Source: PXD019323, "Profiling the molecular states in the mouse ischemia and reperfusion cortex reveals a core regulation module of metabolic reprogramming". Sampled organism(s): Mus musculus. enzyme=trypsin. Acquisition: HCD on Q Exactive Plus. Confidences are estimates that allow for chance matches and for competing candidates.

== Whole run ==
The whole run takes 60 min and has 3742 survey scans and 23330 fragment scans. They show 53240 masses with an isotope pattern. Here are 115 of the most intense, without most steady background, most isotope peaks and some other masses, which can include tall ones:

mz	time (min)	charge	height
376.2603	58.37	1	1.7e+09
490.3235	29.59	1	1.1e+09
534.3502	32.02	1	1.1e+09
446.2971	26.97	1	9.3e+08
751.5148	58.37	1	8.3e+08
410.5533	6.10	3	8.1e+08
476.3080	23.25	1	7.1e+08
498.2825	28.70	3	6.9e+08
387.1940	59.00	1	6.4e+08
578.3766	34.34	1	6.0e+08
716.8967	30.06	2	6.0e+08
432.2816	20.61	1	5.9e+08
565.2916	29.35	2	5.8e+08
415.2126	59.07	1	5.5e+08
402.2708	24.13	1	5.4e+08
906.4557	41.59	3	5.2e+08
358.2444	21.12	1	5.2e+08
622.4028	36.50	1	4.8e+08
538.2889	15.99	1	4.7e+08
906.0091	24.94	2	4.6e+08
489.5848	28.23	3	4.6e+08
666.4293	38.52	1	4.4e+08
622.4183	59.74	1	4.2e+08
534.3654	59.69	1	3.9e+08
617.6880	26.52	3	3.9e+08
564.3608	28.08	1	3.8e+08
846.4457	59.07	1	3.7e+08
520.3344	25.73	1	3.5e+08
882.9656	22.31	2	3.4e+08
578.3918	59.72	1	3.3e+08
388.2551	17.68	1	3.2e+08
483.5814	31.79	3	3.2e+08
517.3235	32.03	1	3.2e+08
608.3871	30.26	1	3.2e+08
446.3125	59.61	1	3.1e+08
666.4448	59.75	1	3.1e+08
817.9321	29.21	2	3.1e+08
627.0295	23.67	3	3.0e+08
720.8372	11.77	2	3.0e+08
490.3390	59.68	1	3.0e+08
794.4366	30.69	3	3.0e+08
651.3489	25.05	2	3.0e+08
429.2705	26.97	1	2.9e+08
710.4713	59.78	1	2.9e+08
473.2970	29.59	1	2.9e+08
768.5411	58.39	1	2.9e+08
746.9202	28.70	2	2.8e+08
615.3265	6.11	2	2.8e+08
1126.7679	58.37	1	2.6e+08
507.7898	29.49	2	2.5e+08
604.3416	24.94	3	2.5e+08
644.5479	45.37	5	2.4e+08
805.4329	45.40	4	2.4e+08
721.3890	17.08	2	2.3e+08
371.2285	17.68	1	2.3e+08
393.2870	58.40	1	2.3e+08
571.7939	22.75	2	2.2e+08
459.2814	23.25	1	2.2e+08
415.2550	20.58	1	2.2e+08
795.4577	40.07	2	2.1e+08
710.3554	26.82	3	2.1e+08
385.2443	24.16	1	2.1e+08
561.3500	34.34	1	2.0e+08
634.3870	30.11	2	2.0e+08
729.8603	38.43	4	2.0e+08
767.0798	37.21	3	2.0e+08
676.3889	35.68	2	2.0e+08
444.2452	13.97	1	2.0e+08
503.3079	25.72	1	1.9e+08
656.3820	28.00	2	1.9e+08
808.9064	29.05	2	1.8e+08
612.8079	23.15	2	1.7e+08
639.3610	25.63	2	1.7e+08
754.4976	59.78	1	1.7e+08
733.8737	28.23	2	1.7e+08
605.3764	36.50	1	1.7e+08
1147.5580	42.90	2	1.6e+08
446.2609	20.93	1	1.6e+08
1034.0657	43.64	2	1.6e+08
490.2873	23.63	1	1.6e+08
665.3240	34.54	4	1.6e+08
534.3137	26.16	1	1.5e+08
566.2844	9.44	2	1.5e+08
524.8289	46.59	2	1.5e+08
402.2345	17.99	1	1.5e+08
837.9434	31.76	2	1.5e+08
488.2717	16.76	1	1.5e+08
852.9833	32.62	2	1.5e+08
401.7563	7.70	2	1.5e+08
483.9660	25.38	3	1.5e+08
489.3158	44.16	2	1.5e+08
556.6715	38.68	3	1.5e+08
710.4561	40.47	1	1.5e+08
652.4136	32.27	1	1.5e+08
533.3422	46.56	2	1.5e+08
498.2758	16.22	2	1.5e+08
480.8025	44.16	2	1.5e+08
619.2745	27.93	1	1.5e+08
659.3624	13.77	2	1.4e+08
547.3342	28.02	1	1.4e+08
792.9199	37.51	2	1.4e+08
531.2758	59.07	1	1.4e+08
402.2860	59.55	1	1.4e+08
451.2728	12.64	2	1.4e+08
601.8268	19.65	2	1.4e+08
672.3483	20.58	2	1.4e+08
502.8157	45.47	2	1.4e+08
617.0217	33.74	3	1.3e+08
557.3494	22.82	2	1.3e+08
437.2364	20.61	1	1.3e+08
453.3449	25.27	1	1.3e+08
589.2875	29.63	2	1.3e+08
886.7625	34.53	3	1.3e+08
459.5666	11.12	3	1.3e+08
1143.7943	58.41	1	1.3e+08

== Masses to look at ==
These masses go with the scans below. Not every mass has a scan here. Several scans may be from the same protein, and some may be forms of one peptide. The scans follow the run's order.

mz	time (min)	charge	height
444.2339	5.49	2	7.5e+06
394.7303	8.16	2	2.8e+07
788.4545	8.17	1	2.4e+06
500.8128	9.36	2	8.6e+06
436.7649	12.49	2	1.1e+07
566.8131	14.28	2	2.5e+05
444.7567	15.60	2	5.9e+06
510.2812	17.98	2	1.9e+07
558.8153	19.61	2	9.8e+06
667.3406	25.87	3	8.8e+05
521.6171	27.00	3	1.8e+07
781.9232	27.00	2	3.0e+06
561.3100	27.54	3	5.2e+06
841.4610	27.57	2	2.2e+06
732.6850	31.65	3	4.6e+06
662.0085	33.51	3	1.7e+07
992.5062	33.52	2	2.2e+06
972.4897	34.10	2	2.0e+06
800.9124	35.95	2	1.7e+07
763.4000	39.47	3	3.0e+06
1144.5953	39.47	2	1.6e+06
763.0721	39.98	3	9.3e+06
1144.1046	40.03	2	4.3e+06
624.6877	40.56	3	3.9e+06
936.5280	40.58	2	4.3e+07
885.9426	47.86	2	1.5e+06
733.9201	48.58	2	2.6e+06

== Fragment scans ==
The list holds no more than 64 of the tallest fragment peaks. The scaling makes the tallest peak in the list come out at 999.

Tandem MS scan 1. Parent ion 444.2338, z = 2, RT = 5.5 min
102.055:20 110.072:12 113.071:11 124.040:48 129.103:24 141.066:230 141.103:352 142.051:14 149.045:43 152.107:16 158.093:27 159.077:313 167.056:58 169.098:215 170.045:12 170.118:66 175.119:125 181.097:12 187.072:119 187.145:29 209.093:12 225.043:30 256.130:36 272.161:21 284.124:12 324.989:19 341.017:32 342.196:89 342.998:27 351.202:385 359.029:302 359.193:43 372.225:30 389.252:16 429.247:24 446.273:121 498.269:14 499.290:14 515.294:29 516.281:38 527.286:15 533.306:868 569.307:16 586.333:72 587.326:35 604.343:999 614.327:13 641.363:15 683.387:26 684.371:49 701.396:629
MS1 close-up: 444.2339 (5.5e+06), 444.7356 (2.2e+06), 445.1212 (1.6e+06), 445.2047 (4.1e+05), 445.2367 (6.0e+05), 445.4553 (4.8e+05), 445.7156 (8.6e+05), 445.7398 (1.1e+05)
Fragment matches:
mz,ion
102.055,immonium E
141.103,internal-PA-CO
158.093,y1-NH3
159.077,a2
169.098,internal-PA
175.119,y1
187.072,b2
256.130,a3
272.161,internal-GK[hydroxyisobutyryl]
284.124,b3
342.196,y6-H2O(2+)
351.202,y6(2+)
359.193,internal-SGK[hydroxyisobutyryl]
372.225,y2-NH3
389.252,y2
429.247,y3-NH3
446.273,y3
515.294,y4-H2O
516.281,y4-NH3
527.286,internal-PASGK[hydroxyisobutyryl]
533.306,y4
586.333,y5-H2O
604.343,y5
683.387,y6-H2O
684.371,y6-NH3
701.396,y6
Top hit: GEPASGK[hydroxyisobutyryl]R - 90%

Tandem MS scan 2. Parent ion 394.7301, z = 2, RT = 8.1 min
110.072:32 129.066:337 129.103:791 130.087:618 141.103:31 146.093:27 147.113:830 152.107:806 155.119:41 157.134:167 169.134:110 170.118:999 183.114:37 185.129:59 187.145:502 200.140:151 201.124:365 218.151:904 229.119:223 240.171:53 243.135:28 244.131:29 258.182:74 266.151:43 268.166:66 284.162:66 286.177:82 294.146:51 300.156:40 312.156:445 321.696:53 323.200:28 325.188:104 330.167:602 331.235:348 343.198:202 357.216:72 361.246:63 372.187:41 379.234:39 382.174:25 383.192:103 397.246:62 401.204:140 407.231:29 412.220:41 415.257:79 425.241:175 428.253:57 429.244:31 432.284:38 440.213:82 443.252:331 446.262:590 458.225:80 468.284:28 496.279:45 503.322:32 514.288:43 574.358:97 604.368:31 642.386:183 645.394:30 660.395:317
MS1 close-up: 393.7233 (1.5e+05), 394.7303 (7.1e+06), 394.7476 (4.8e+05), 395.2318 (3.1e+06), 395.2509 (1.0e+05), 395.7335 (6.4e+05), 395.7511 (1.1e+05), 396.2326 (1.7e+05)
Fragment matches:
mz,ion
129.066,b2
129.103,y1-H2O
130.087,y1-NH3
147.113,y1
157.134,internal-IA-CO
185.129,internal-IA
200.140,y2-H2O
201.124,y2-NH3
218.151,y2
229.119,internal-DI
258.182,internal-AK[hydroxyisobutyryl]-CO
286.177,internal-AK[hydroxyisobutyryl]
300.156,internal-DIA
321.696,y5-H2O(2+)
325.188,b3-H2O
330.167,internal-K[hydroxyisobutyryl]D
331.235,y3
343.198,b3
357.216,y6-H2O(2+)
401.204,internal-AK[hydroxyisobutyryl]D
428.253,y4-H2O
440.213,b4-H2O
443.252,internal-K[hydroxyisobutyryl]DI
446.262,y4
458.225,b4
514.288,internal-AK[hydroxyisobutyryl]DI
642.386,y5-H2O
660.395,y5
Top hit: GAK[hydroxyisobutyryl]DIAK - 90%

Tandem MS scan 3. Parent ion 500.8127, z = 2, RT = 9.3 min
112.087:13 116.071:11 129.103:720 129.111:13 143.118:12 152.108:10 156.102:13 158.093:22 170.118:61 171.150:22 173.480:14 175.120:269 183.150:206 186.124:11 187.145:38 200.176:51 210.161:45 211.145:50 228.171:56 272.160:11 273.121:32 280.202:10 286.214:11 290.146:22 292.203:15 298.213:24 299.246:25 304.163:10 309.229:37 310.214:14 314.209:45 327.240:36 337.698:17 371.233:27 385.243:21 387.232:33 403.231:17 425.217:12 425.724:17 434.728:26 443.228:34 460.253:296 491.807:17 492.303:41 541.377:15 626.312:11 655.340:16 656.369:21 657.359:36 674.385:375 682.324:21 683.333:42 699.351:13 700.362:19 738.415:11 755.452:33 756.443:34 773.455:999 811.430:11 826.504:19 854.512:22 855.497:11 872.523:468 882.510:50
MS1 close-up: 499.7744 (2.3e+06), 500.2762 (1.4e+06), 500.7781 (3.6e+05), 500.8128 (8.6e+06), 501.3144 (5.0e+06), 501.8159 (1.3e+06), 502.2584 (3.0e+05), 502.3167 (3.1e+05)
Fragment matches:
mz,ion
112.087,immonium R-NH3
158.093,y1-NH3
175.120,y1
200.176,a2
210.161,b2-H2O
211.145,b2-NH3
228.171,b2
272.160,internal-K[hydroxyisobutyryl]G
273.121,y2-NH3
286.214,internal-VK[hydroxyisobutyryl]-CO
290.146,y2
299.246,a3
309.229,b3-H2O
310.214,b3-NH3
314.209,internal-VK[hydroxyisobutyryl]
327.240,b3
337.698,y5(2+)
371.233,internal-VK[hydroxyisobutyryl]G
385.243,internal-K[hydroxyisobutyryl]GL
387.232,y6(2+)
403.231,y3
443.228,y4-NH3
460.253,y4
491.807,p-H2O(2+)
492.303,p-NH3(2+)
541.377,b4
656.369,y5-H2O
657.359,y5-NH3
674.385,y5
755.452,y6-H2O
773.455,y6
826.504,b7
854.512,y7-H2O
855.497,y7-NH3
872.523,y7
Top hit: KVVK[hydroxyisobutyryl]GLDR - 90%

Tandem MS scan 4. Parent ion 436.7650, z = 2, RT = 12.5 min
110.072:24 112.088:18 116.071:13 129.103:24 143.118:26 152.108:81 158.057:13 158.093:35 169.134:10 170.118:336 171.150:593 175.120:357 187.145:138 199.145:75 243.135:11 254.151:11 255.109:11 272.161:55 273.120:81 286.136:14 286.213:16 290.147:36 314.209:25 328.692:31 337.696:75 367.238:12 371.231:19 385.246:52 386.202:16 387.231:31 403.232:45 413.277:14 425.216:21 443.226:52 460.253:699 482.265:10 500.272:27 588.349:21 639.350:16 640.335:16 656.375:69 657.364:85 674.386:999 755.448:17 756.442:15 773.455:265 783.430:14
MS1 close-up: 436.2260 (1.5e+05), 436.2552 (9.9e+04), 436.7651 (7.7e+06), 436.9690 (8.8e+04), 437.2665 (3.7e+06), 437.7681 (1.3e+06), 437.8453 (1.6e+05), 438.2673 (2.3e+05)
Against scan 3, this peptide measures about 128.10 Da lighter. The peaks in common include scan 3's y1, y2, y3, y4, y5, y5(2+), y6 and y6(2+). Moved by the same mass: that scan's b3 to 199.145 (b2 here), b4 to 413.277 (b3 here).
Fragment matches:
mz,ion
112.088,immonium R-NH3
158.093,y1-NH3
171.150,a2
175.120,y1
199.145,b2
272.161,internal-K[hydroxyisobutyryl]G
273.120,y2-NH3
286.213,internal-VK[hydroxyisobutyryl]-CO
290.147,y2
314.209,internal-VK[hydroxyisobutyryl]
328.692,y5-H2O(2+)
337.696,y5(2+)
371.231,internal-VK[hydroxyisobutyryl]G
385.246,internal-K[hydroxyisobutyryl]GL
386.202,y3-NH3
387.231,y6(2+)
403.232,y3
413.277,b3
443.226,y4-NH3
460.253,y4
500.272,internal-K[hydroxyisobutyryl]GLD
656.375,y5-H2O
657.364,y5-NH3
674.386,y5
755.448,y6-H2O
773.455,y6
Top hit: VVK[hydroxyisobutyryl]GLDR - 90%

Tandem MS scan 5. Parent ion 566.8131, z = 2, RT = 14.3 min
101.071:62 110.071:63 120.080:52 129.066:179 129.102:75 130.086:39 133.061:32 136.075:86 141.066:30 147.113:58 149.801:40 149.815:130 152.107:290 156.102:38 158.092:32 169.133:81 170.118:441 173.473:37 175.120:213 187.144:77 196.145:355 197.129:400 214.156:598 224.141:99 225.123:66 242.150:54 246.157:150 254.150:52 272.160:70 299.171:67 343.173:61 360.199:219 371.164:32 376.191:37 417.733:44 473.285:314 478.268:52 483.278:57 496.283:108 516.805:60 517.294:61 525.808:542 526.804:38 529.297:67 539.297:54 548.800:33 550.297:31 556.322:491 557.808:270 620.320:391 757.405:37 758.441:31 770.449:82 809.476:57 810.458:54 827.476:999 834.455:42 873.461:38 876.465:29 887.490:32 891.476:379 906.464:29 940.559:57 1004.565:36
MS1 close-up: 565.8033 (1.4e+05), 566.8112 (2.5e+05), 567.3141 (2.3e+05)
Fragment matches:
mz,ion
101.071,a1
158.092,y1-NH3
175.120,y1
214.156,a2
224.141,b2-H2O
225.123,b2-NH3
242.150,b2
246.157,y2
299.171,b3
343.173,y3-NH3
360.199,y3
417.733,y6(2+)
473.285,y4
496.283,b4-NH3
556.322,y5-CH4SO
557.808,p-H2O(2+)
620.320,y5
827.476,y7-CH4SO
834.455,y6
891.476,y7
940.559,y8-CH4SO
1004.565,y8
Top hit: QIGK[hydroxyisobutyryl]M[Oxidation]LNAR - 90%

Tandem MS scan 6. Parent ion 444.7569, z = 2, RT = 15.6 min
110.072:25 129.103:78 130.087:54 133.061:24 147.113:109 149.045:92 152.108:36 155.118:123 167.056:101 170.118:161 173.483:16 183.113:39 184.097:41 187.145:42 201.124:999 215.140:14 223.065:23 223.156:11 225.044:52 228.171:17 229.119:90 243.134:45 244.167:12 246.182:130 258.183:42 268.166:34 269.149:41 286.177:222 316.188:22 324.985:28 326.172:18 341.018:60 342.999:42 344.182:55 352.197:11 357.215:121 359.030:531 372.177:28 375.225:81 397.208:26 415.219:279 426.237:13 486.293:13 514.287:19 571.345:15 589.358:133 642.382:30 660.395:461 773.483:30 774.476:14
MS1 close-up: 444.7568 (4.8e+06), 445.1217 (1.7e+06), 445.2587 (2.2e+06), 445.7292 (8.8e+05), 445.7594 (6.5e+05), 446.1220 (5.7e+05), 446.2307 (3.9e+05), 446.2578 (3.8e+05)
Fragment matches:
mz,ion
129.103,y1-H2O
130.087,y1-NH3
147.113,y1
201.124,a2
228.171,y2-H2O
229.119,b2
246.182,y2
286.177,y4-H2O(2+)
316.188,internal-K[hydroxyisobutyryl]E-CO
326.172,internal-K[hydroxyisobutyryl]E-H2O
344.182,internal-K[hydroxyisobutyryl]E
357.215,y3-H2O
375.225,y3
397.208,internal-AK[hydroxyisobutyryl]E-H2O
415.219,internal-AK[hydroxyisobutyryl]E
486.293,a4
514.287,b4
571.345,y4-H2O
589.358,y4
642.382,y5-H2O
660.395,y5
773.483,y6
Top hit: DIAK[hydroxyisobutyryl]EVK - 90%

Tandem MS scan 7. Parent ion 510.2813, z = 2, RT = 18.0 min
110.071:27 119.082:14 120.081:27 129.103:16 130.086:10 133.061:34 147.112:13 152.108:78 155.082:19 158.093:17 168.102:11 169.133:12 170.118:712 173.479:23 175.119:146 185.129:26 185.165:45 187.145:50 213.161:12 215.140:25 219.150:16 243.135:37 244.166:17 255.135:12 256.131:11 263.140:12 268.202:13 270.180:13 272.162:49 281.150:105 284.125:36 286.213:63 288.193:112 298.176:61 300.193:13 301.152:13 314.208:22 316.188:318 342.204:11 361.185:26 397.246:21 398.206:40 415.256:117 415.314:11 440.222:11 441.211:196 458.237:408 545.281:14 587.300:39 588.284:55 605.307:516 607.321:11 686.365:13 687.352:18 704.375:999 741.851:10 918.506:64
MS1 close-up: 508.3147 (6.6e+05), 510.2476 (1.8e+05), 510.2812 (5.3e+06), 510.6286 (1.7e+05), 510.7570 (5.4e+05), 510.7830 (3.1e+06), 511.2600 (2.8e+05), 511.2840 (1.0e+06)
Fragment matches:
mz,ion
120.081,immonium F
155.082,internal-PG
158.093,y1-NH3
175.119,y1
284.125,internal-PGE
286.213,internal-K[hydroxyisobutyryl]V-CO
288.193,a2
298.176,b2-H2O
314.208,internal-K[hydroxyisobutyryl]V
316.188,b2
361.185,y3
397.246,b3-H2O
415.256,b3
440.222,y4-H2O
441.211,y4-NH3
458.237,y4
587.300,y5-H2O
588.284,y5-NH3
605.307,y5
686.365,y6-H2O
687.352,y6-NH3
704.375,y6
918.506,y7
Top hit: TK[hydroxyisobutyryl]VFPGER - 90%

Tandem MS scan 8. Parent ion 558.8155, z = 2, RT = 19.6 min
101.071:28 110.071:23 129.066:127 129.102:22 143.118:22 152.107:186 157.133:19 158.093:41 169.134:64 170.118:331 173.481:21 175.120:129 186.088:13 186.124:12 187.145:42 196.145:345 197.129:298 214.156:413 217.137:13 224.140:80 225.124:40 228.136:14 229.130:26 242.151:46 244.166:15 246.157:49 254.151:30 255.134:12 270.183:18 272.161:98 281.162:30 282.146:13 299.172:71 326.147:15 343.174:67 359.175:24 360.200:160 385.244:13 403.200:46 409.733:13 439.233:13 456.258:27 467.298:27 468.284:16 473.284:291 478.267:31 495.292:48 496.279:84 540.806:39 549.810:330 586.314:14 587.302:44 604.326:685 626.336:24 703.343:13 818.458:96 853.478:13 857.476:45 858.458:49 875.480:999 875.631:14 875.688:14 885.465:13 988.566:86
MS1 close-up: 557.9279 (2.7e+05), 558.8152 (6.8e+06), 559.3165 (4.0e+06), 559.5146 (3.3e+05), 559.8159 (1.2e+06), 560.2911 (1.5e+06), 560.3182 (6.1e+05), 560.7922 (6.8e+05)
Compared with scan 5, this peptide measures about 16.00 Da lighter. Shared peaks include that scan's b2, b3, y1, y2, y3 and y4. Moved by the same mass, divided by the ion's charge: that scan's y5 to 604.326, y6 to 818.458, y6(2+) to 409.733, y7 to 875.480, y8 to 988.566.
Fragment matches:
mz,ion
101.071,a1
158.093,y1-NH3
175.120,y1
186.088,internal-NA
214.156,a2
224.140,b2-H2O
225.124,b2-NH3
228.136,internal-LN
229.130,y2-NH3
242.151,b2
244.166,internal-GK[hydroxyisobutyryl]-CO
246.157,y2
272.161,internal-GK[hydroxyisobutyryl]
281.162,b3-H2O
282.146,b3-NH3
299.172,b3
343.174,y3-NH3
359.175,internal-MLN
360.200,y3
385.244,internal-IGK[hydroxyisobutyryl]
403.200,internal-GK[hydroxyisobutyryl]M
409.733,y6(2+)
456.258,y4-NH3
473.284,y4
495.292,b4-H2O
496.279,b4-NH3
549.810,p-H2O(2+)
587.302,y5-NH3
604.326,y5
626.336,b5-H2O
818.458,y6
858.458,y7-NH3
875.480,y7
988.566,y8
Top hit: QIGK[hydroxyisobutyryl]MLNAR - 90%

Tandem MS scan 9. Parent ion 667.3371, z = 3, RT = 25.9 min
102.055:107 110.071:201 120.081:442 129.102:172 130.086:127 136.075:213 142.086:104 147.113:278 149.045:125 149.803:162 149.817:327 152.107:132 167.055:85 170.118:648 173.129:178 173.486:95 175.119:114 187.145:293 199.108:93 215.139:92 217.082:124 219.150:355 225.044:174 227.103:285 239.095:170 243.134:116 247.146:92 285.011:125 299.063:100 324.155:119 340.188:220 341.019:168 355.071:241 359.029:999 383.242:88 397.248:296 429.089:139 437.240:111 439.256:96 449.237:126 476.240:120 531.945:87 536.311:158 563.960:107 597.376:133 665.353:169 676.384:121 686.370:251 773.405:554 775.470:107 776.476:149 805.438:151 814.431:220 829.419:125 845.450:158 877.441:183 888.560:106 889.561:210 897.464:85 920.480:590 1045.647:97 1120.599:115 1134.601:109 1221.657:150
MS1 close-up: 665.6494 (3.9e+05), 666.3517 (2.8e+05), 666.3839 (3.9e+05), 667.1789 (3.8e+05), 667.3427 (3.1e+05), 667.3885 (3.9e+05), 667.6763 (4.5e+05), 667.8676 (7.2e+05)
Fragment matches:
mz,ion
102.055,immonium E
110.071,immonium H
120.081,immonium F
129.102,y1-H2O
130.086,y1-NH3
147.113,y1
219.150,a2
247.146,b2
383.242,y3
597.376,y4
814.431,y6
877.441,y14(2+)
897.464,y7-CH4SO
Top hit: VFPPEIVEQM[Oxidation]GC[Carbamidomethyl]K[hydroxyisobutyryl]HVK - 40%; or something unlisted - 60%

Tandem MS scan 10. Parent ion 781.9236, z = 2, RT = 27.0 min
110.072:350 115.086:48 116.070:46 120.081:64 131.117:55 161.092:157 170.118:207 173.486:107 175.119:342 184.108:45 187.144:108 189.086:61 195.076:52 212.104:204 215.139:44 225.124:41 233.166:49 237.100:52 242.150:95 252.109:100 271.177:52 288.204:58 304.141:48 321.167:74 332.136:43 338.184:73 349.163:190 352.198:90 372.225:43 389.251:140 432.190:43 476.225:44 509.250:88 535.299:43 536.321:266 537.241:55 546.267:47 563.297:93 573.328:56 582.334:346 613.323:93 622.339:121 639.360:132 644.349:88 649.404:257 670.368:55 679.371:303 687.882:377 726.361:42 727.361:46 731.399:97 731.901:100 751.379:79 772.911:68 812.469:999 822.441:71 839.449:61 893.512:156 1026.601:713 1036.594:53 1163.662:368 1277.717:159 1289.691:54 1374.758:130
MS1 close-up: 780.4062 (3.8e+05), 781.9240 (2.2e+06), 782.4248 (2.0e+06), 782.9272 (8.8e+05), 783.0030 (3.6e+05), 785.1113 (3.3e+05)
Fragment matches:
mz,ion
110.072,immonium H
120.081,immonium F
161.092,a2
175.119,y1
184.108,internal-PN-CO
187.144,internal-TL-CO
189.086,b2
212.104,internal-PN
215.139,internal-TL
252.109,internal-NH
271.177,y2-NH3
288.204,y2
349.163,internal-PNH
352.198,internal-HK[hydroxyisobutyryl]
372.225,y3-NH3
389.251,y3
509.250,a5
536.321,y4
537.241,b5
563.297,internal-PNHK[hydroxyisobutyryl]
573.328,y8-H2O(2+)
582.334,y8(2+)
639.360,y9(2+)
649.404,y5
679.371,y10-NH3(2+)
687.882,y10(2+)
726.361,internal-PNHK[hydroxyisobutyryl]Y
731.399,y11(2+)
731.901,y11(2+) 13C
751.379,b6
772.911,p-H2O(2+)
812.469,y6
839.449,internal-PNHK[hydroxyisobutyryl]YI
1026.601,y7
1163.662,y8
1374.758,y10
Top hit: TSPNHK[hydroxyisobutyryl]YIFTLR - 90%

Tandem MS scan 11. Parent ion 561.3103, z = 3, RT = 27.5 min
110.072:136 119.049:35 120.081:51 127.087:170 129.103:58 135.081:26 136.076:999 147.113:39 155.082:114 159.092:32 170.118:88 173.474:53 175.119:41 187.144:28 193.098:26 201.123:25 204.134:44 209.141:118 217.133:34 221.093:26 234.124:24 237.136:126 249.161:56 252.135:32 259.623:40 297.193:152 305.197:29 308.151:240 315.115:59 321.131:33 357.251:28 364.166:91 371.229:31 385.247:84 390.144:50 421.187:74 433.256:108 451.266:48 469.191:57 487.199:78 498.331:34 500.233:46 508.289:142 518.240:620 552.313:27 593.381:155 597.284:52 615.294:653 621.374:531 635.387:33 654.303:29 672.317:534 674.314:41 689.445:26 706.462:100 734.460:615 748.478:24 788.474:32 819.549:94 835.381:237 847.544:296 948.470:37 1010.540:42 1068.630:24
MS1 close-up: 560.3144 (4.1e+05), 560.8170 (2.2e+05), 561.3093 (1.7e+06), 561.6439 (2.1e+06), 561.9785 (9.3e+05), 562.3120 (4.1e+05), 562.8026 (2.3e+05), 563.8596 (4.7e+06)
Fragment matches:
mz,ion
110.072,immonium H
127.087,internal-GP-CO
129.103,y1-H2O
136.076,immonium Y
147.113,y1
155.082,internal-GP
193.098,internal-YG-CO
204.134,y2
209.141,a2
217.133,b3-H2O(2+)
221.093,internal-YG
237.136,b2
252.135,internal-GPP
259.623,y5(2+)
308.151,y6(2+)
315.115,internal-PGC[Carbamidomethyl]
364.166,y3
371.229,internal-VK[hydroxyisobutyryl]G
385.247,internal-K[hydroxyisobutyryl]GI
421.187,y4
433.256,b3-H2O
451.266,b3
469.191,internal-PPGC[Carbamidomethyl]G
498.331,internal-K[hydroxyisobutyryl]GIL
508.289,b4
518.240,y5
593.381,a5
615.294,y6
621.374,b5
672.317,y7
706.462,a6
734.460,b6
819.549,a7
835.381,y8
847.544,b7
948.470,y9
Top hit: HVK[hydroxyisobutyryl]GILLYGPPGC[Carbamidomethyl]GK - 90%

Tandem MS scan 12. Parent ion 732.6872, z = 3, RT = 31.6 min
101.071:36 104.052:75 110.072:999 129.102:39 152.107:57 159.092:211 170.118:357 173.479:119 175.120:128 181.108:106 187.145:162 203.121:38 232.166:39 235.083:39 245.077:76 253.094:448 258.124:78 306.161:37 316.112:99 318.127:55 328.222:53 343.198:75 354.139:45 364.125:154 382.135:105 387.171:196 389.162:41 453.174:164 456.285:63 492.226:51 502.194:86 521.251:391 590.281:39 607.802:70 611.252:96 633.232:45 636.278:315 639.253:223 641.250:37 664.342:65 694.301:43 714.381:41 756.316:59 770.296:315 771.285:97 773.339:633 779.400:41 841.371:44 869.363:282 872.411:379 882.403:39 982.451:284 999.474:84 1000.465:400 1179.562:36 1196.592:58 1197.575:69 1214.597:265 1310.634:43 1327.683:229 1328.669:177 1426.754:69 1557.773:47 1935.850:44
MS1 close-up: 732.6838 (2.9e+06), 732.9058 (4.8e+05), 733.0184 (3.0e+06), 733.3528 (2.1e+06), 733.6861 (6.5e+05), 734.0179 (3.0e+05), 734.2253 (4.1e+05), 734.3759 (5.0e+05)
Fragment matches:
mz,ion
101.071,immonium Q
104.052,immonium M
110.072,immonium H
159.092,immonium W
175.120,y1
235.083,b2-H2O
245.077,internal-DE
253.094,b2
258.124,internal-AW
306.161,y2
316.112,internal-DEA
318.127,internal-WM
328.222,internal-LK[hydroxyisobutyryl]
343.198,internal-K[hydroxyisobutyryl]Q
354.139,a3
364.125,b3-H2O
382.135,b3
387.171,y6(2+)
389.162,internal-AWM
453.174,b4
456.285,internal-LK[hydroxyisobutyryl]Q
492.226,y8-NH3(2+)
502.194,internal-DEAW
521.251,y4
590.281,b9-NH3(2+)
607.802,y9(2+)
636.278,y5
639.253,b5
664.342,y10(2+)
756.316,y6-NH3
770.296,b6
773.339,y6
779.400,y12(2+)
841.371,a7
869.363,b7
872.411,y7
982.451,b8
1000.465,y8
1179.562,b9-NH3
1196.592,b9
1197.575,y9-NH3
1214.597,y9
1327.683,y10
1426.754,y11
Top hit: HDEAWMVLK[hydroxyisobutyryl]QVHDTNMR - 90%

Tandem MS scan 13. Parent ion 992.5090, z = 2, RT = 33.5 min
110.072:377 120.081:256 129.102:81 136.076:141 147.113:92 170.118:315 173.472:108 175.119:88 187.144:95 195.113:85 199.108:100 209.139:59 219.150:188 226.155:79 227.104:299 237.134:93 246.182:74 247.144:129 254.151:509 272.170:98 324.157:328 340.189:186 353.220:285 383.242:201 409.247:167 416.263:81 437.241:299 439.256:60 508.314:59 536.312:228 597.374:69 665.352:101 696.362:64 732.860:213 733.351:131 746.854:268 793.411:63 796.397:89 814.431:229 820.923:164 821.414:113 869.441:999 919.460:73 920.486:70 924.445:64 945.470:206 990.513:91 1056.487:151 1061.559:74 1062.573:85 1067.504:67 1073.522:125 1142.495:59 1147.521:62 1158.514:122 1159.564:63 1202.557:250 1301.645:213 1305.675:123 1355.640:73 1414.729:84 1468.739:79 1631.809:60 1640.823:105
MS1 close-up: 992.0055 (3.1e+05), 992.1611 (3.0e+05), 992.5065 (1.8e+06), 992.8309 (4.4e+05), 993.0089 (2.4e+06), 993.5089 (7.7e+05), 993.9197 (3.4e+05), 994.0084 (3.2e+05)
Fragment matches:
mz,ion
110.072,immonium H
120.081,immonium F
129.102,y1-H2O
147.113,y1
219.150,a2
246.182,y2
247.144,b2
324.157,internal-PPE
340.189,internal-PEI
383.242,y3
437.241,internal-PPEI
439.256,internal-PEIV
536.312,internal-PPEIV
597.374,y4
665.352,internal-PPEIVE
696.362,internal-PEIVEQ
814.431,y6
820.923,y13(2+)
869.441,y14(2+)
919.460,b15(2+)
945.470,y7
1056.487,y8-NH3
1073.522,y8
1202.557,y9
1301.645,y10
1414.729,y11
1640.823,y13
Top hit: VFPPEIVEQMGC[Carbamidomethyl]K[hydroxyisobutyryl]HVK - 90%

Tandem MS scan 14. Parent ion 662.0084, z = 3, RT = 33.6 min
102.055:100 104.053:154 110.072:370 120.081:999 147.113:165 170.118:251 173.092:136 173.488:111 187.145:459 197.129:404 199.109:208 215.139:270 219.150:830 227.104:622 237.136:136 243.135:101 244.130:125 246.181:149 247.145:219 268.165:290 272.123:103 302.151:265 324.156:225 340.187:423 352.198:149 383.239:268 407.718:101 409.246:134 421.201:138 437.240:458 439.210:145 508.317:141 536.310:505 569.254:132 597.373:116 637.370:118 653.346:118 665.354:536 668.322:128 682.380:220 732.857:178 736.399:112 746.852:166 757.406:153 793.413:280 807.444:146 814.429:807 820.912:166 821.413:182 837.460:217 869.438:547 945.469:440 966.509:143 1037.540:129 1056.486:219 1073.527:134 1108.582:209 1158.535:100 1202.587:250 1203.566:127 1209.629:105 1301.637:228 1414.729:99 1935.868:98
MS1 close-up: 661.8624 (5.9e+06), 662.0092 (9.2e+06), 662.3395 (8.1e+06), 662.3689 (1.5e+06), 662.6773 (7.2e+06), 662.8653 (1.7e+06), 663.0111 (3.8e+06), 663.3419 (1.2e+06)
Same neutral mass as scan 13, in a different charge state and at about the same time. Shared peaks include scan 13's y4, y6, y7, y8, y10, y11, y13(2+) and y14(2+).
Fragment matches:
mz,ion
102.055,immonium E
104.053,immonium M
110.072,immonium H
120.081,immonium F
147.113,y1
199.109,internal-PE-CO
215.139,internal-EI-CO
219.150,a2
227.104,internal-PE
237.136,internal-HV
243.135,internal-EI
246.181,y2
247.145,b2
324.156,internal-PPE
340.187,internal-PEI
352.198,internal-K[hydroxyisobutyryl]H
383.239,y3
407.718,y6(2+)
437.240,internal-PPEI
536.310,internal-PPEIV
569.254,internal-GC[Carbamidomethyl]K[hydroxyisobutyryl]H
597.373,y4
665.354,internal-PPEIVE
757.406,y5
814.429,y6
820.912,y13(2+)
821.413,y13(2+) 13C
869.438,y14(2+)
945.469,y7
1073.527,y8
1301.637,y10
1414.729,y11
Top hit: VFPPEIVEQMGC[Carbamidomethyl]K[hydroxyisobutyryl]HVK - 90%

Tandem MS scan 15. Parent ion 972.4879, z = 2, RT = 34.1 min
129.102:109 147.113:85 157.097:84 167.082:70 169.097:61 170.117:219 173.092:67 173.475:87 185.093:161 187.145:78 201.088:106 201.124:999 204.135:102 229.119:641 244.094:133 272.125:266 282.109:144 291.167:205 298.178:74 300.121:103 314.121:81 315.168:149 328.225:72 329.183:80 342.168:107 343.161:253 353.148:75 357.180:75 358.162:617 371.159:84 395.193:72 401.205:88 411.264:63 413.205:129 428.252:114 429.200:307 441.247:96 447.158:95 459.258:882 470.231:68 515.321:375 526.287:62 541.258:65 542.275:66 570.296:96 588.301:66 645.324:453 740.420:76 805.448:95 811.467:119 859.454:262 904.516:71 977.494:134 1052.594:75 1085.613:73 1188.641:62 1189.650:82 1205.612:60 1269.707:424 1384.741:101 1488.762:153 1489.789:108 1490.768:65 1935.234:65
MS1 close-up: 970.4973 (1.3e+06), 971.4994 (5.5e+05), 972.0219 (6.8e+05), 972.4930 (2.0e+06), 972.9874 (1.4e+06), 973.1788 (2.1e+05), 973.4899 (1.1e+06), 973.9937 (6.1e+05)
Fragment matches:
mz,ion
129.102,y1-H2O
147.113,y1
157.097,internal-PS-CO
167.082,internal-PS-H2O
169.097,internal-PA
173.092,internal-EA-CO
185.093,internal-PS
201.088,internal-EA
201.124,a2
204.135,y2
229.119,b2
282.109,internal-DPS-H2O
291.167,y3
298.178,internal-PSI
300.121,internal-DPS
328.225,internal-LK[hydroxyisobutyryl]
358.162,b3
401.205,a4
411.264,internal-PSIL
413.205,internal-DPSI
429.200,b4
441.247,y5-H2O
447.158,internal-EAMD
459.258,y5
588.301,y6
645.324,y7
859.454,y8
1085.613,y10
1269.707,y12
1384.741,y13
Top hit: DIEAMDPSILK[hydroxyisobutyryl]GEPASGK - 90%

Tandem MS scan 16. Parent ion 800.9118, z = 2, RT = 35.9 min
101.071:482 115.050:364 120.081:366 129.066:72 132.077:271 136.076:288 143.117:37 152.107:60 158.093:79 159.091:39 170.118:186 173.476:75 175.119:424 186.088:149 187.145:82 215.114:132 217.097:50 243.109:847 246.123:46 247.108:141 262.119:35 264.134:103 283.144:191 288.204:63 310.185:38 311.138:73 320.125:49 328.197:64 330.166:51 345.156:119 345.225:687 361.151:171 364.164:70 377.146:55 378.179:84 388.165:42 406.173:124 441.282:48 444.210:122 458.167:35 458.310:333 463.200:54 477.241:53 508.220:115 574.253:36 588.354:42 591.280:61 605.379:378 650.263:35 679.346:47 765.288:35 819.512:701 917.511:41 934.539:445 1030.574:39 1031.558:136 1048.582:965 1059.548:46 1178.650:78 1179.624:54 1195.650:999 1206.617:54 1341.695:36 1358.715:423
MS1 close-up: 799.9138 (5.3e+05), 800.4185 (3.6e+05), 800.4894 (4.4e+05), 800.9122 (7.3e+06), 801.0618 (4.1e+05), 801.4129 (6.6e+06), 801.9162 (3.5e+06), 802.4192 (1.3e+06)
Fragment matches:
mz,ion
101.071,immonium Q
115.050,b2
120.081,immonium F
136.076,immonium Y
158.093,y1-NH3
175.119,y1
186.088,internal-GQ
215.114,a3
243.109,b3
262.119,internal-FN
283.144,internal-YF-CO
288.204,y2
311.138,internal-YF
328.197,y3-NH3
330.166,internal-DK[hydroxyisobutyryl]
345.225,y3
377.146,internal-FND
378.179,a4
388.165,b4-H2O
406.173,b4
441.282,y4-NH3
444.210,internal-NDK[hydroxyisobutyryl]
458.310,y4
588.354,y5-NH3
591.280,internal-FNDK[hydroxyisobutyryl]
605.379,y5
650.263,b6-NH3
765.288,b7-NH3
819.512,y6
917.511,y7-NH3
934.539,y7
1030.574,y8-H2O
1031.558,y8-NH3
1048.582,y8
1195.650,y9
1341.695,y10-NH3
1358.715,y10
Top hit: GGQYFNDK[hydroxyisobutyryl]FIGLR - 90%

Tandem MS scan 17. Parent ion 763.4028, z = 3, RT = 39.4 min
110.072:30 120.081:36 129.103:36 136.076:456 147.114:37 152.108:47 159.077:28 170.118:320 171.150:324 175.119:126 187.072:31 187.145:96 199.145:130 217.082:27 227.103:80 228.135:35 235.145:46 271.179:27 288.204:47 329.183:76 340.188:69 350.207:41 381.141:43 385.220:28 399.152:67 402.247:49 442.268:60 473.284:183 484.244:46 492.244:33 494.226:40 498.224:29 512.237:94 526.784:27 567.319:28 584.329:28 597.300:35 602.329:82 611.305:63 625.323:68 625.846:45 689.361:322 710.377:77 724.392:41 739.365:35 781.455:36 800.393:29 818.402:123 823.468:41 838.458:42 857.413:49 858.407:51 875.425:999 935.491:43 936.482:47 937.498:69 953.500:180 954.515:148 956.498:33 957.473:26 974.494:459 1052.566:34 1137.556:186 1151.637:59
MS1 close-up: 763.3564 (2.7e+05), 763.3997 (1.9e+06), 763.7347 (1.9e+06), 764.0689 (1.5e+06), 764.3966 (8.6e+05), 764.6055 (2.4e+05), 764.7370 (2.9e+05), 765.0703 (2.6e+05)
Fragment matches:
mz,ion
136.076,immonium Y
159.077,internal-GE-CO
171.150,a2
175.119,y1
187.072,internal-GE
199.145,b2
217.082,internal-ES
227.103,internal-PE
228.135,internal-LN
271.179,y2-NH3
288.204,y2
329.183,internal-NK[hydroxyisobutyryl]
340.188,internal-PEI
385.220,y3-NH3
399.152,internal-N[Deamidated]GPE
402.247,y3
442.268,internal-LNK[hydroxyisobutyryl]
473.284,y4
492.244,internal-NK[hydroxyisobutyryl]Y
567.319,b10-H2O(2+)
602.329,y5
689.361,y6
710.377,b7
800.393,y7-H2O
818.402,y7
857.413,y8-H2O
875.425,y8
937.498,b9
957.473,y9-NH3
974.494,y9
1137.556,y10
1151.637,b10
Top hit: VVN[Deamidated]GPEILNK[hydroxyisobutyryl]YVGESEANIR - 90%

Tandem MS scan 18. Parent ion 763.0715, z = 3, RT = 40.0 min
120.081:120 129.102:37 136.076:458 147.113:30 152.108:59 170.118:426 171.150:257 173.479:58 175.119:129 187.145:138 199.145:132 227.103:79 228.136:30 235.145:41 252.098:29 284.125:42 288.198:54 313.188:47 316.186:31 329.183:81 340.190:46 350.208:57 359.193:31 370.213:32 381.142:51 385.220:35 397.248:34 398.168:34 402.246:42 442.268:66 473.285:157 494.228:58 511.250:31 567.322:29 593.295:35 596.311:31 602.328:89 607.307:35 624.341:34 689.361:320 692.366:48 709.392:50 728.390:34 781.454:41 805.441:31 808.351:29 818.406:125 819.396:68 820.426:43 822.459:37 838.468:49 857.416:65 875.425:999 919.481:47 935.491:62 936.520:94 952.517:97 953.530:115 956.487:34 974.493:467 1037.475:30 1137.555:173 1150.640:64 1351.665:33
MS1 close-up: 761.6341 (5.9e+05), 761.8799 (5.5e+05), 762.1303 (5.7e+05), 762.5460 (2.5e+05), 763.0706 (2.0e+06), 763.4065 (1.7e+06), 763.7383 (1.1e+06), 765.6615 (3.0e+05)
Relative to scan 17, the neutral mass is about 0.99 Da lighter. Shared peaks include that scan's y3, y4, y5, y6, y7, y8, y9 and y10. Moved by the same mass: scan 17's b7 to 709.392, b9 to 936.520, b10 to 1150.640.
Fragment matches:
mz,ion
136.076,immonium Y
171.150,a2
175.119,y1
199.145,b2
227.103,internal-PE
228.136,internal-LN
284.125,internal-GPE
313.188,b3
329.183,internal-NK[hydroxyisobutyryl]
340.190,internal-PEI
370.213,b4
385.220,y3-NH3
398.168,internal-NGPE
402.246,y3
442.268,internal-LNK[hydroxyisobutyryl]
473.285,y4
567.322,b10-NH3(2+)
596.311,b6
602.328,y5
689.361,y6
692.366,b7-NH3
709.392,b7
781.454,internal-PEILNK[hydroxyisobutyryl]
805.441,b8-NH3
818.406,y7
857.416,y8-H2O
875.425,y8
936.520,b9
956.487,y9-H2O
974.493,y9
1137.555,y10
1150.640,b10
Top hit: VVNGPEILNK[hydroxyisobutyryl]YVGESEANIR - 90%

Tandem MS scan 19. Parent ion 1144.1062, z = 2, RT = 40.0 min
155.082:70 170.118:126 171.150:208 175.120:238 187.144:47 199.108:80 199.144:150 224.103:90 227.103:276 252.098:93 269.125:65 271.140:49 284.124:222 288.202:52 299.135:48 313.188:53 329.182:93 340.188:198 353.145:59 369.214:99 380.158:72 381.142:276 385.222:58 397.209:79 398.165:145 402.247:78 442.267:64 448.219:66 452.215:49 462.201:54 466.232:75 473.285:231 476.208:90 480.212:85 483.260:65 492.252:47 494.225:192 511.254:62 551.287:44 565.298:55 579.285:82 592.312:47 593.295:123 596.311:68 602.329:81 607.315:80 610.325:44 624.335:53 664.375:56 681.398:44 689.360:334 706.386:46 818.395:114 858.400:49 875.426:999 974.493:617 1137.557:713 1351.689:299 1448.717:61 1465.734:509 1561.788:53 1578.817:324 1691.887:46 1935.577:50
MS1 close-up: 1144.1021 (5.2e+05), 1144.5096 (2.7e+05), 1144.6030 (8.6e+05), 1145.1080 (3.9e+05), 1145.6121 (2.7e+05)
Same neutral mass as scan 18, at another charge and at about the same time. The peaks in common include scan 18's y3, y4, y5, y6, y7, y8, y9 and y10.
Fragment matches:
mz,ion
155.082,internal-GP
171.150,a2
175.120,y1
199.108,internal-PE-CO
199.144,b2
227.103,internal-PE
269.125,internal-NGP
271.140,internal-VNG
284.124,internal-GPE
288.202,y2
313.188,b3
329.182,internal-NK[hydroxyisobutyryl]
340.188,internal-PEI
385.222,y3-NH3
397.209,internal-GPEI
398.165,internal-NGPE
402.247,y3
442.267,internal-LNK[hydroxyisobutyryl]
473.285,y4
596.311,b6
602.329,y5
689.360,y6
818.395,y7
858.400,y8-NH3
875.426,y8
974.493,y9
1137.557,y10
1351.689,y11
1448.717,y12-NH3
1465.734,y12
1561.788,y13-NH3
1578.817,y13
1691.887,y14
Top hit: VVNGPEILNK[hydroxyisobutyryl]YVGESEANIR - 90%

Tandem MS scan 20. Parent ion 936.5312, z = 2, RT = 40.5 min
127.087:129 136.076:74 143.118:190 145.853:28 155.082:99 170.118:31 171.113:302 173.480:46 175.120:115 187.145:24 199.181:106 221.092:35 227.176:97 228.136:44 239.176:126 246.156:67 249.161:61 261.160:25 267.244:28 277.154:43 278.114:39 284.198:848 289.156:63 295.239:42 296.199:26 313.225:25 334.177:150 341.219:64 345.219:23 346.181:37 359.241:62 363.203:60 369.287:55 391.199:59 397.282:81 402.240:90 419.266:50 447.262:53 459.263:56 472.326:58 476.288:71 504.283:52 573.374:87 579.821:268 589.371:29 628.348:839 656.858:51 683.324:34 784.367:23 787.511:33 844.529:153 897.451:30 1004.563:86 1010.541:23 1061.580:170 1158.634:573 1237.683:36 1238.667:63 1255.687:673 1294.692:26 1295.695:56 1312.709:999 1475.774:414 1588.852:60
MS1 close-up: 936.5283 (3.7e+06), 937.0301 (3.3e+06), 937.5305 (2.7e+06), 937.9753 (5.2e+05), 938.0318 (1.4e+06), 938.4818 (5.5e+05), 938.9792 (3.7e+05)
Fragment matches:
mz,ion
127.087,internal-GP-CO
136.076,immonium Y
143.118,a2
155.082,internal-GP
171.113,b2
175.120,y1
199.181,internal-IL-CO
221.092,internal-YG
227.176,internal-IL
246.156,y2
249.161,internal-LY-CO
277.154,internal-LY
284.198,b3
334.177,internal-LYG
359.241,y3
369.287,a4
397.282,b4
447.262,internal-LLYG
472.326,y4
573.374,y5
579.821,y10(2+)
628.348,y11(2+)
656.858,y12(2+)
683.324,internal-PPGC[Carbamidomethyl]GK[hydroxyisobutyryl]
787.511,y6
844.529,y7
1004.563,y8
1061.580,y9
1158.634,y10
1237.683,y11-H2O
1238.667,y11-NH3
1255.687,y11
1294.692,y12-H2O
1312.709,y12
1475.774,y13
1588.852,y14
Top hit: GILLYGPPGC[Carbamidomethyl]GK[hydroxyisobutyryl]TLLAR - 90%

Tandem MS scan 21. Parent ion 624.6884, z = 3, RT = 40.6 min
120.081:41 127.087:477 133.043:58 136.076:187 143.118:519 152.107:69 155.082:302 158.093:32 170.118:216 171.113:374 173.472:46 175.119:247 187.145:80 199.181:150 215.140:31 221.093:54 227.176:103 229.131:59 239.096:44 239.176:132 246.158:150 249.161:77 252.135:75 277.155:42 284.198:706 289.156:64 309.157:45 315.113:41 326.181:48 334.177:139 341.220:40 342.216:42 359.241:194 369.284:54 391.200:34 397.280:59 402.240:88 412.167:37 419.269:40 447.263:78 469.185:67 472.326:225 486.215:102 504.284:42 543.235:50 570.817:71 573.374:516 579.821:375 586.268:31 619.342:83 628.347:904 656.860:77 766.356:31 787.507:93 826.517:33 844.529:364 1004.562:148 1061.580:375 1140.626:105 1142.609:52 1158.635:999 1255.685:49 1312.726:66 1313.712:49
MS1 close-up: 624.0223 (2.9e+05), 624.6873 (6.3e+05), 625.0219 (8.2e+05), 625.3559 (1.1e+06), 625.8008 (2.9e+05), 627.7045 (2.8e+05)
Same neutral mass as scan 20, in a different charge state and at about the same time. Recurring here: that scan's y7, y8, y9, y10, y10(2+), y11, y11(2+) and y12(2+).
Fragment matches:
mz,ion
127.087,internal-GP-CO
133.043,immonium C(cam)
136.076,immonium Y
143.118,a2
155.082,internal-GP
158.093,y1-NH3
171.113,b2
175.119,y1
187.145,internal-TL-CO
199.181,internal-IL-CO
215.140,internal-TL
221.093,internal-YG
227.176,internal-IL
229.131,y2-NH3
246.158,y2
249.161,internal-LY-CO
252.135,internal-GPP
277.155,internal-LY
284.198,b3
309.157,internal-GPPG
315.113,internal-PGC[Carbamidomethyl]
334.177,internal-LYG
342.216,y3-NH3
359.241,y3
369.284,a4
397.280,b4
412.167,internal-PPGC[Carbamidomethyl]
447.263,internal-LLYG
469.185,internal-PPGC[Carbamidomethyl]G
472.326,y4
570.817,y10-H2O(2+)
573.374,y5
579.821,y10(2+)
586.268,internal-PGC[Carbamidomethyl]GK[hydroxyisobutyryl]
619.342,y11-H2O(2+)
628.347,y11(2+)
656.860,y12(2+)
787.507,y6
826.517,y7-H2O
844.529,y7
1004.562,y8
1061.580,y9
1140.626,y10-H2O
1158.635,y10
1255.685,y11
Top hit: GILLYGPPGC[Carbamidomethyl]GK[hydroxyisobutyryl]TLLAR - 90%

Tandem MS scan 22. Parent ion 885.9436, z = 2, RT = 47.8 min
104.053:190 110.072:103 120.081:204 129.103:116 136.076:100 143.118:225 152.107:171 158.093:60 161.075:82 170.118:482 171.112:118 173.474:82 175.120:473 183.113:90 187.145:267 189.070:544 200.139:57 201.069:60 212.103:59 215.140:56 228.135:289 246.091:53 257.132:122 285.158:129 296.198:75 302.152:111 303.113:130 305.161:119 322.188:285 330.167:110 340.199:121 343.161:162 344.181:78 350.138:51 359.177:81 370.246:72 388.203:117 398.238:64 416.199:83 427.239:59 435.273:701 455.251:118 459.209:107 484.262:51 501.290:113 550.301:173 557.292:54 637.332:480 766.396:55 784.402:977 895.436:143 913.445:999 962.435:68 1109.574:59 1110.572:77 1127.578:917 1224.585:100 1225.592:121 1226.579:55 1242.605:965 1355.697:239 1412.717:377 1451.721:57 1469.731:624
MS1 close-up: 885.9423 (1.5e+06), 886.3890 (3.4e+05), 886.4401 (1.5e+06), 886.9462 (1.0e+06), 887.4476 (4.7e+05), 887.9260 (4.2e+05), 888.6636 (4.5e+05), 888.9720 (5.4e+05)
Fragment matches:
mz,ion
104.053,immonium M
120.081,immonium F
143.118,internal-GI-CO
158.093,y1-NH3
161.075,a2
171.112,internal-GI
175.120,y1
189.070,b2
228.135,internal-GIG
285.158,internal-GIGG
302.152,b3
305.161,y2-NH3
322.188,y2
330.167,internal-DK[hydroxyisobutyryl]
343.161,internal-GGLD
344.181,internal-K[hydroxyisobutyryl]E
350.138,internal-FSD
359.177,b4
388.203,a5
416.199,b5
435.273,y3
459.209,internal-DK[hydroxyisobutyryl]E
550.301,y4
637.332,y5
766.396,y6-H2O
784.402,y6
895.436,y7-H2O
913.445,y7
1109.574,y8-H2O
1110.572,y8-H2O 13C
1127.578,y8
1224.585,y9-H2O
1225.592,y9-H2O 13C
1242.605,y9
1355.697,y10
1412.717,y11
1451.721,y12-H2O
1469.731,y12
Top hit: MGIGGLDK[hydroxyisobutyryl]EFSDIFR - 90%

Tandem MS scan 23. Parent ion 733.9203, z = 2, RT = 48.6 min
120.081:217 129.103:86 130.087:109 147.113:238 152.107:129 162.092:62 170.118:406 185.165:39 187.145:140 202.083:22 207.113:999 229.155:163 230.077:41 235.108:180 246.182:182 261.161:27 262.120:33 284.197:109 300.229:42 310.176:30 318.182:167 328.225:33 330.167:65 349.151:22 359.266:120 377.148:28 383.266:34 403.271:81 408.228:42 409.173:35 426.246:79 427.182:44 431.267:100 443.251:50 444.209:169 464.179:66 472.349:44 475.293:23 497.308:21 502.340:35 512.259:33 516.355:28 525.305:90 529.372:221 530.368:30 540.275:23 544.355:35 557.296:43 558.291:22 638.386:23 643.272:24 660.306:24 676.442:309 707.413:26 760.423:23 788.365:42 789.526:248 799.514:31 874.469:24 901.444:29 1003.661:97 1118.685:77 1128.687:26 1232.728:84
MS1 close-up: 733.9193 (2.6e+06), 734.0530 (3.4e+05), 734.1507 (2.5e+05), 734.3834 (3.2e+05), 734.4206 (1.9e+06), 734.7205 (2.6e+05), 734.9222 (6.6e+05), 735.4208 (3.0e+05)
Fragment matches:
mz,ion
120.081,immonium F
129.103,y1-H2O
130.087,y1-NH3
147.113,y1
202.083,internal-ND-CO
207.113,a2
229.155,y2-NH3
230.077,internal-ND
235.108,b2
246.182,y2
261.161,internal-LF
262.120,internal-FN
284.197,internal-GLL
300.229,internal-K[hydroxyisobutyryl]L-CO
318.182,internal-LFG
328.225,internal-K[hydroxyisobutyryl]L
330.167,internal-DK[hydroxyisobutyryl]
349.151,b3
359.266,y3
377.148,internal-FND
383.266,internal-GLLV
431.267,internal-LFGL
443.251,internal-DK[hydroxyisobutyryl]L
444.209,internal-NDK[hydroxyisobutyryl]
464.179,b4
472.349,y4
475.293,internal-K[hydroxyisobutyryl]LF
529.372,y5
557.296,internal-NDK[hydroxyisobutyryl]L
660.306,b5-H2O
676.442,y6
789.526,y7
1003.661,y8
1118.685,y9
1232.728,y10
Top hit: SFNDK[hydroxyisobutyryl]LFGLLVK - 90%

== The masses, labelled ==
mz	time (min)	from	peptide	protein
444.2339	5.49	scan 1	GEPASGK[hydroxyisobutyryl]R	Nsf
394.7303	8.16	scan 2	GAK[hydroxyisobutyryl]DIAK	Sv2a (or a close relative)
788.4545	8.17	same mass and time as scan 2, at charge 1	GAK[hydroxyisobutyryl]DIAK	Sv2a (or a close relative)
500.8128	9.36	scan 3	KVVK[hydroxyisobutyryl]GLDR	Sv2a
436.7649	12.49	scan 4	VVK[hydroxyisobutyryl]GLDR	Sv2a
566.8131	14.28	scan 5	QIGK[hydroxyisobutyryl]M[Oxidation]LNAR	Nsf
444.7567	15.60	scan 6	DIAK[hydroxyisobutyryl]EVK	Sv2a (or a close relative)
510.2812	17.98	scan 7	TK[hydroxyisobutyryl]VFPGER	Sv2a
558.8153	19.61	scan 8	QIGK[hydroxyisobutyryl]MLNAR	Nsf
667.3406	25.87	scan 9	VFPPEIVEQM[Oxidation]GC[Carbamidomethyl]K[hydroxyisobutyryl]HVK (only a guess)	Nsf, if the peptide is right
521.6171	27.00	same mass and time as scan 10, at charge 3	TSPNHK[hydroxyisobutyryl]YIFTLR	Nsf
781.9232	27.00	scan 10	TSPNHK[hydroxyisobutyryl]YIFTLR	Nsf
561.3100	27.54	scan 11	HVK[hydroxyisobutyryl]GILLYGPPGC[Carbamidomethyl]GK	Nsf
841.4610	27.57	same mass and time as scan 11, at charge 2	HVK[hydroxyisobutyryl]GILLYGPPGC[Carbamidomethyl]GK	Nsf
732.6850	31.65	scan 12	HDEAWMVLK[hydroxyisobutyryl]QVHDTNMR	Sv2a
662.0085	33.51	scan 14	VFPPEIVEQMGC[Carbamidomethyl]K[hydroxyisobutyryl]HVK	Nsf
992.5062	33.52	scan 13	VFPPEIVEQMGC[Carbamidomethyl]K[hydroxyisobutyryl]HVK	Nsf
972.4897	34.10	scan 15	DIEAMDPSILK[hydroxyisobutyryl]GEPASGK	Nsf
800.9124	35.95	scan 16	GGQYFNDK[hydroxyisobutyryl]FIGLR	Sv2a
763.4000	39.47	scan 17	VVN[Deamidated]GPEILNK[hydroxyisobutyryl]YVGESEANIR	Nsf
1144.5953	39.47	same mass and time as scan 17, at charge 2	VVN[Deamidated]GPEILNK[hydroxyisobutyryl]YVGESEANIR	Nsf
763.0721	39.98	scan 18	VVNGPEILNK[hydroxyisobutyryl]YVGESEANIR	Nsf
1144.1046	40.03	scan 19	VVNGPEILNK[hydroxyisobutyryl]YVGESEANIR	Nsf
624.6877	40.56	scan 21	GILLYGPPGC[Carbamidomethyl]GK[hydroxyisobutyryl]TLLAR	Nsf
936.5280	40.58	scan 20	GILLYGPPGC[Carbamidomethyl]GK[hydroxyisobutyryl]TLLAR	Nsf
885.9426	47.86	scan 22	MGIGGLDK[hydroxyisobutyryl]EFSDIFR	Nsf
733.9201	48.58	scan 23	SFNDK[hydroxyisobutyryl]LFGLLVK	Nsf

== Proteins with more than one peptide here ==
- Scans 1, 5, 8, 10, 11, 13, 14, 15, 17, 18, 19, 20, 21, 22 and 23: 10 peptides of Vesicle-fusing ATPase (Nsf, P46460). These scans cover residues 39-50, 139-169, 218-232, 239-280 and 284-303 of its 744 residues. Scan 9 may belong here too.
- Scans 2, 3, 4, 6, 7, 12 and 16: 7 peptides of Synaptic vesicle glycoprotein 2A (Sv2a, Q9JIS5). These scans cover residues 14-23, 29-36, 367-383, 484-491 and 508-520 of its 742 residues. 2 of the peptides could also come from a close relative.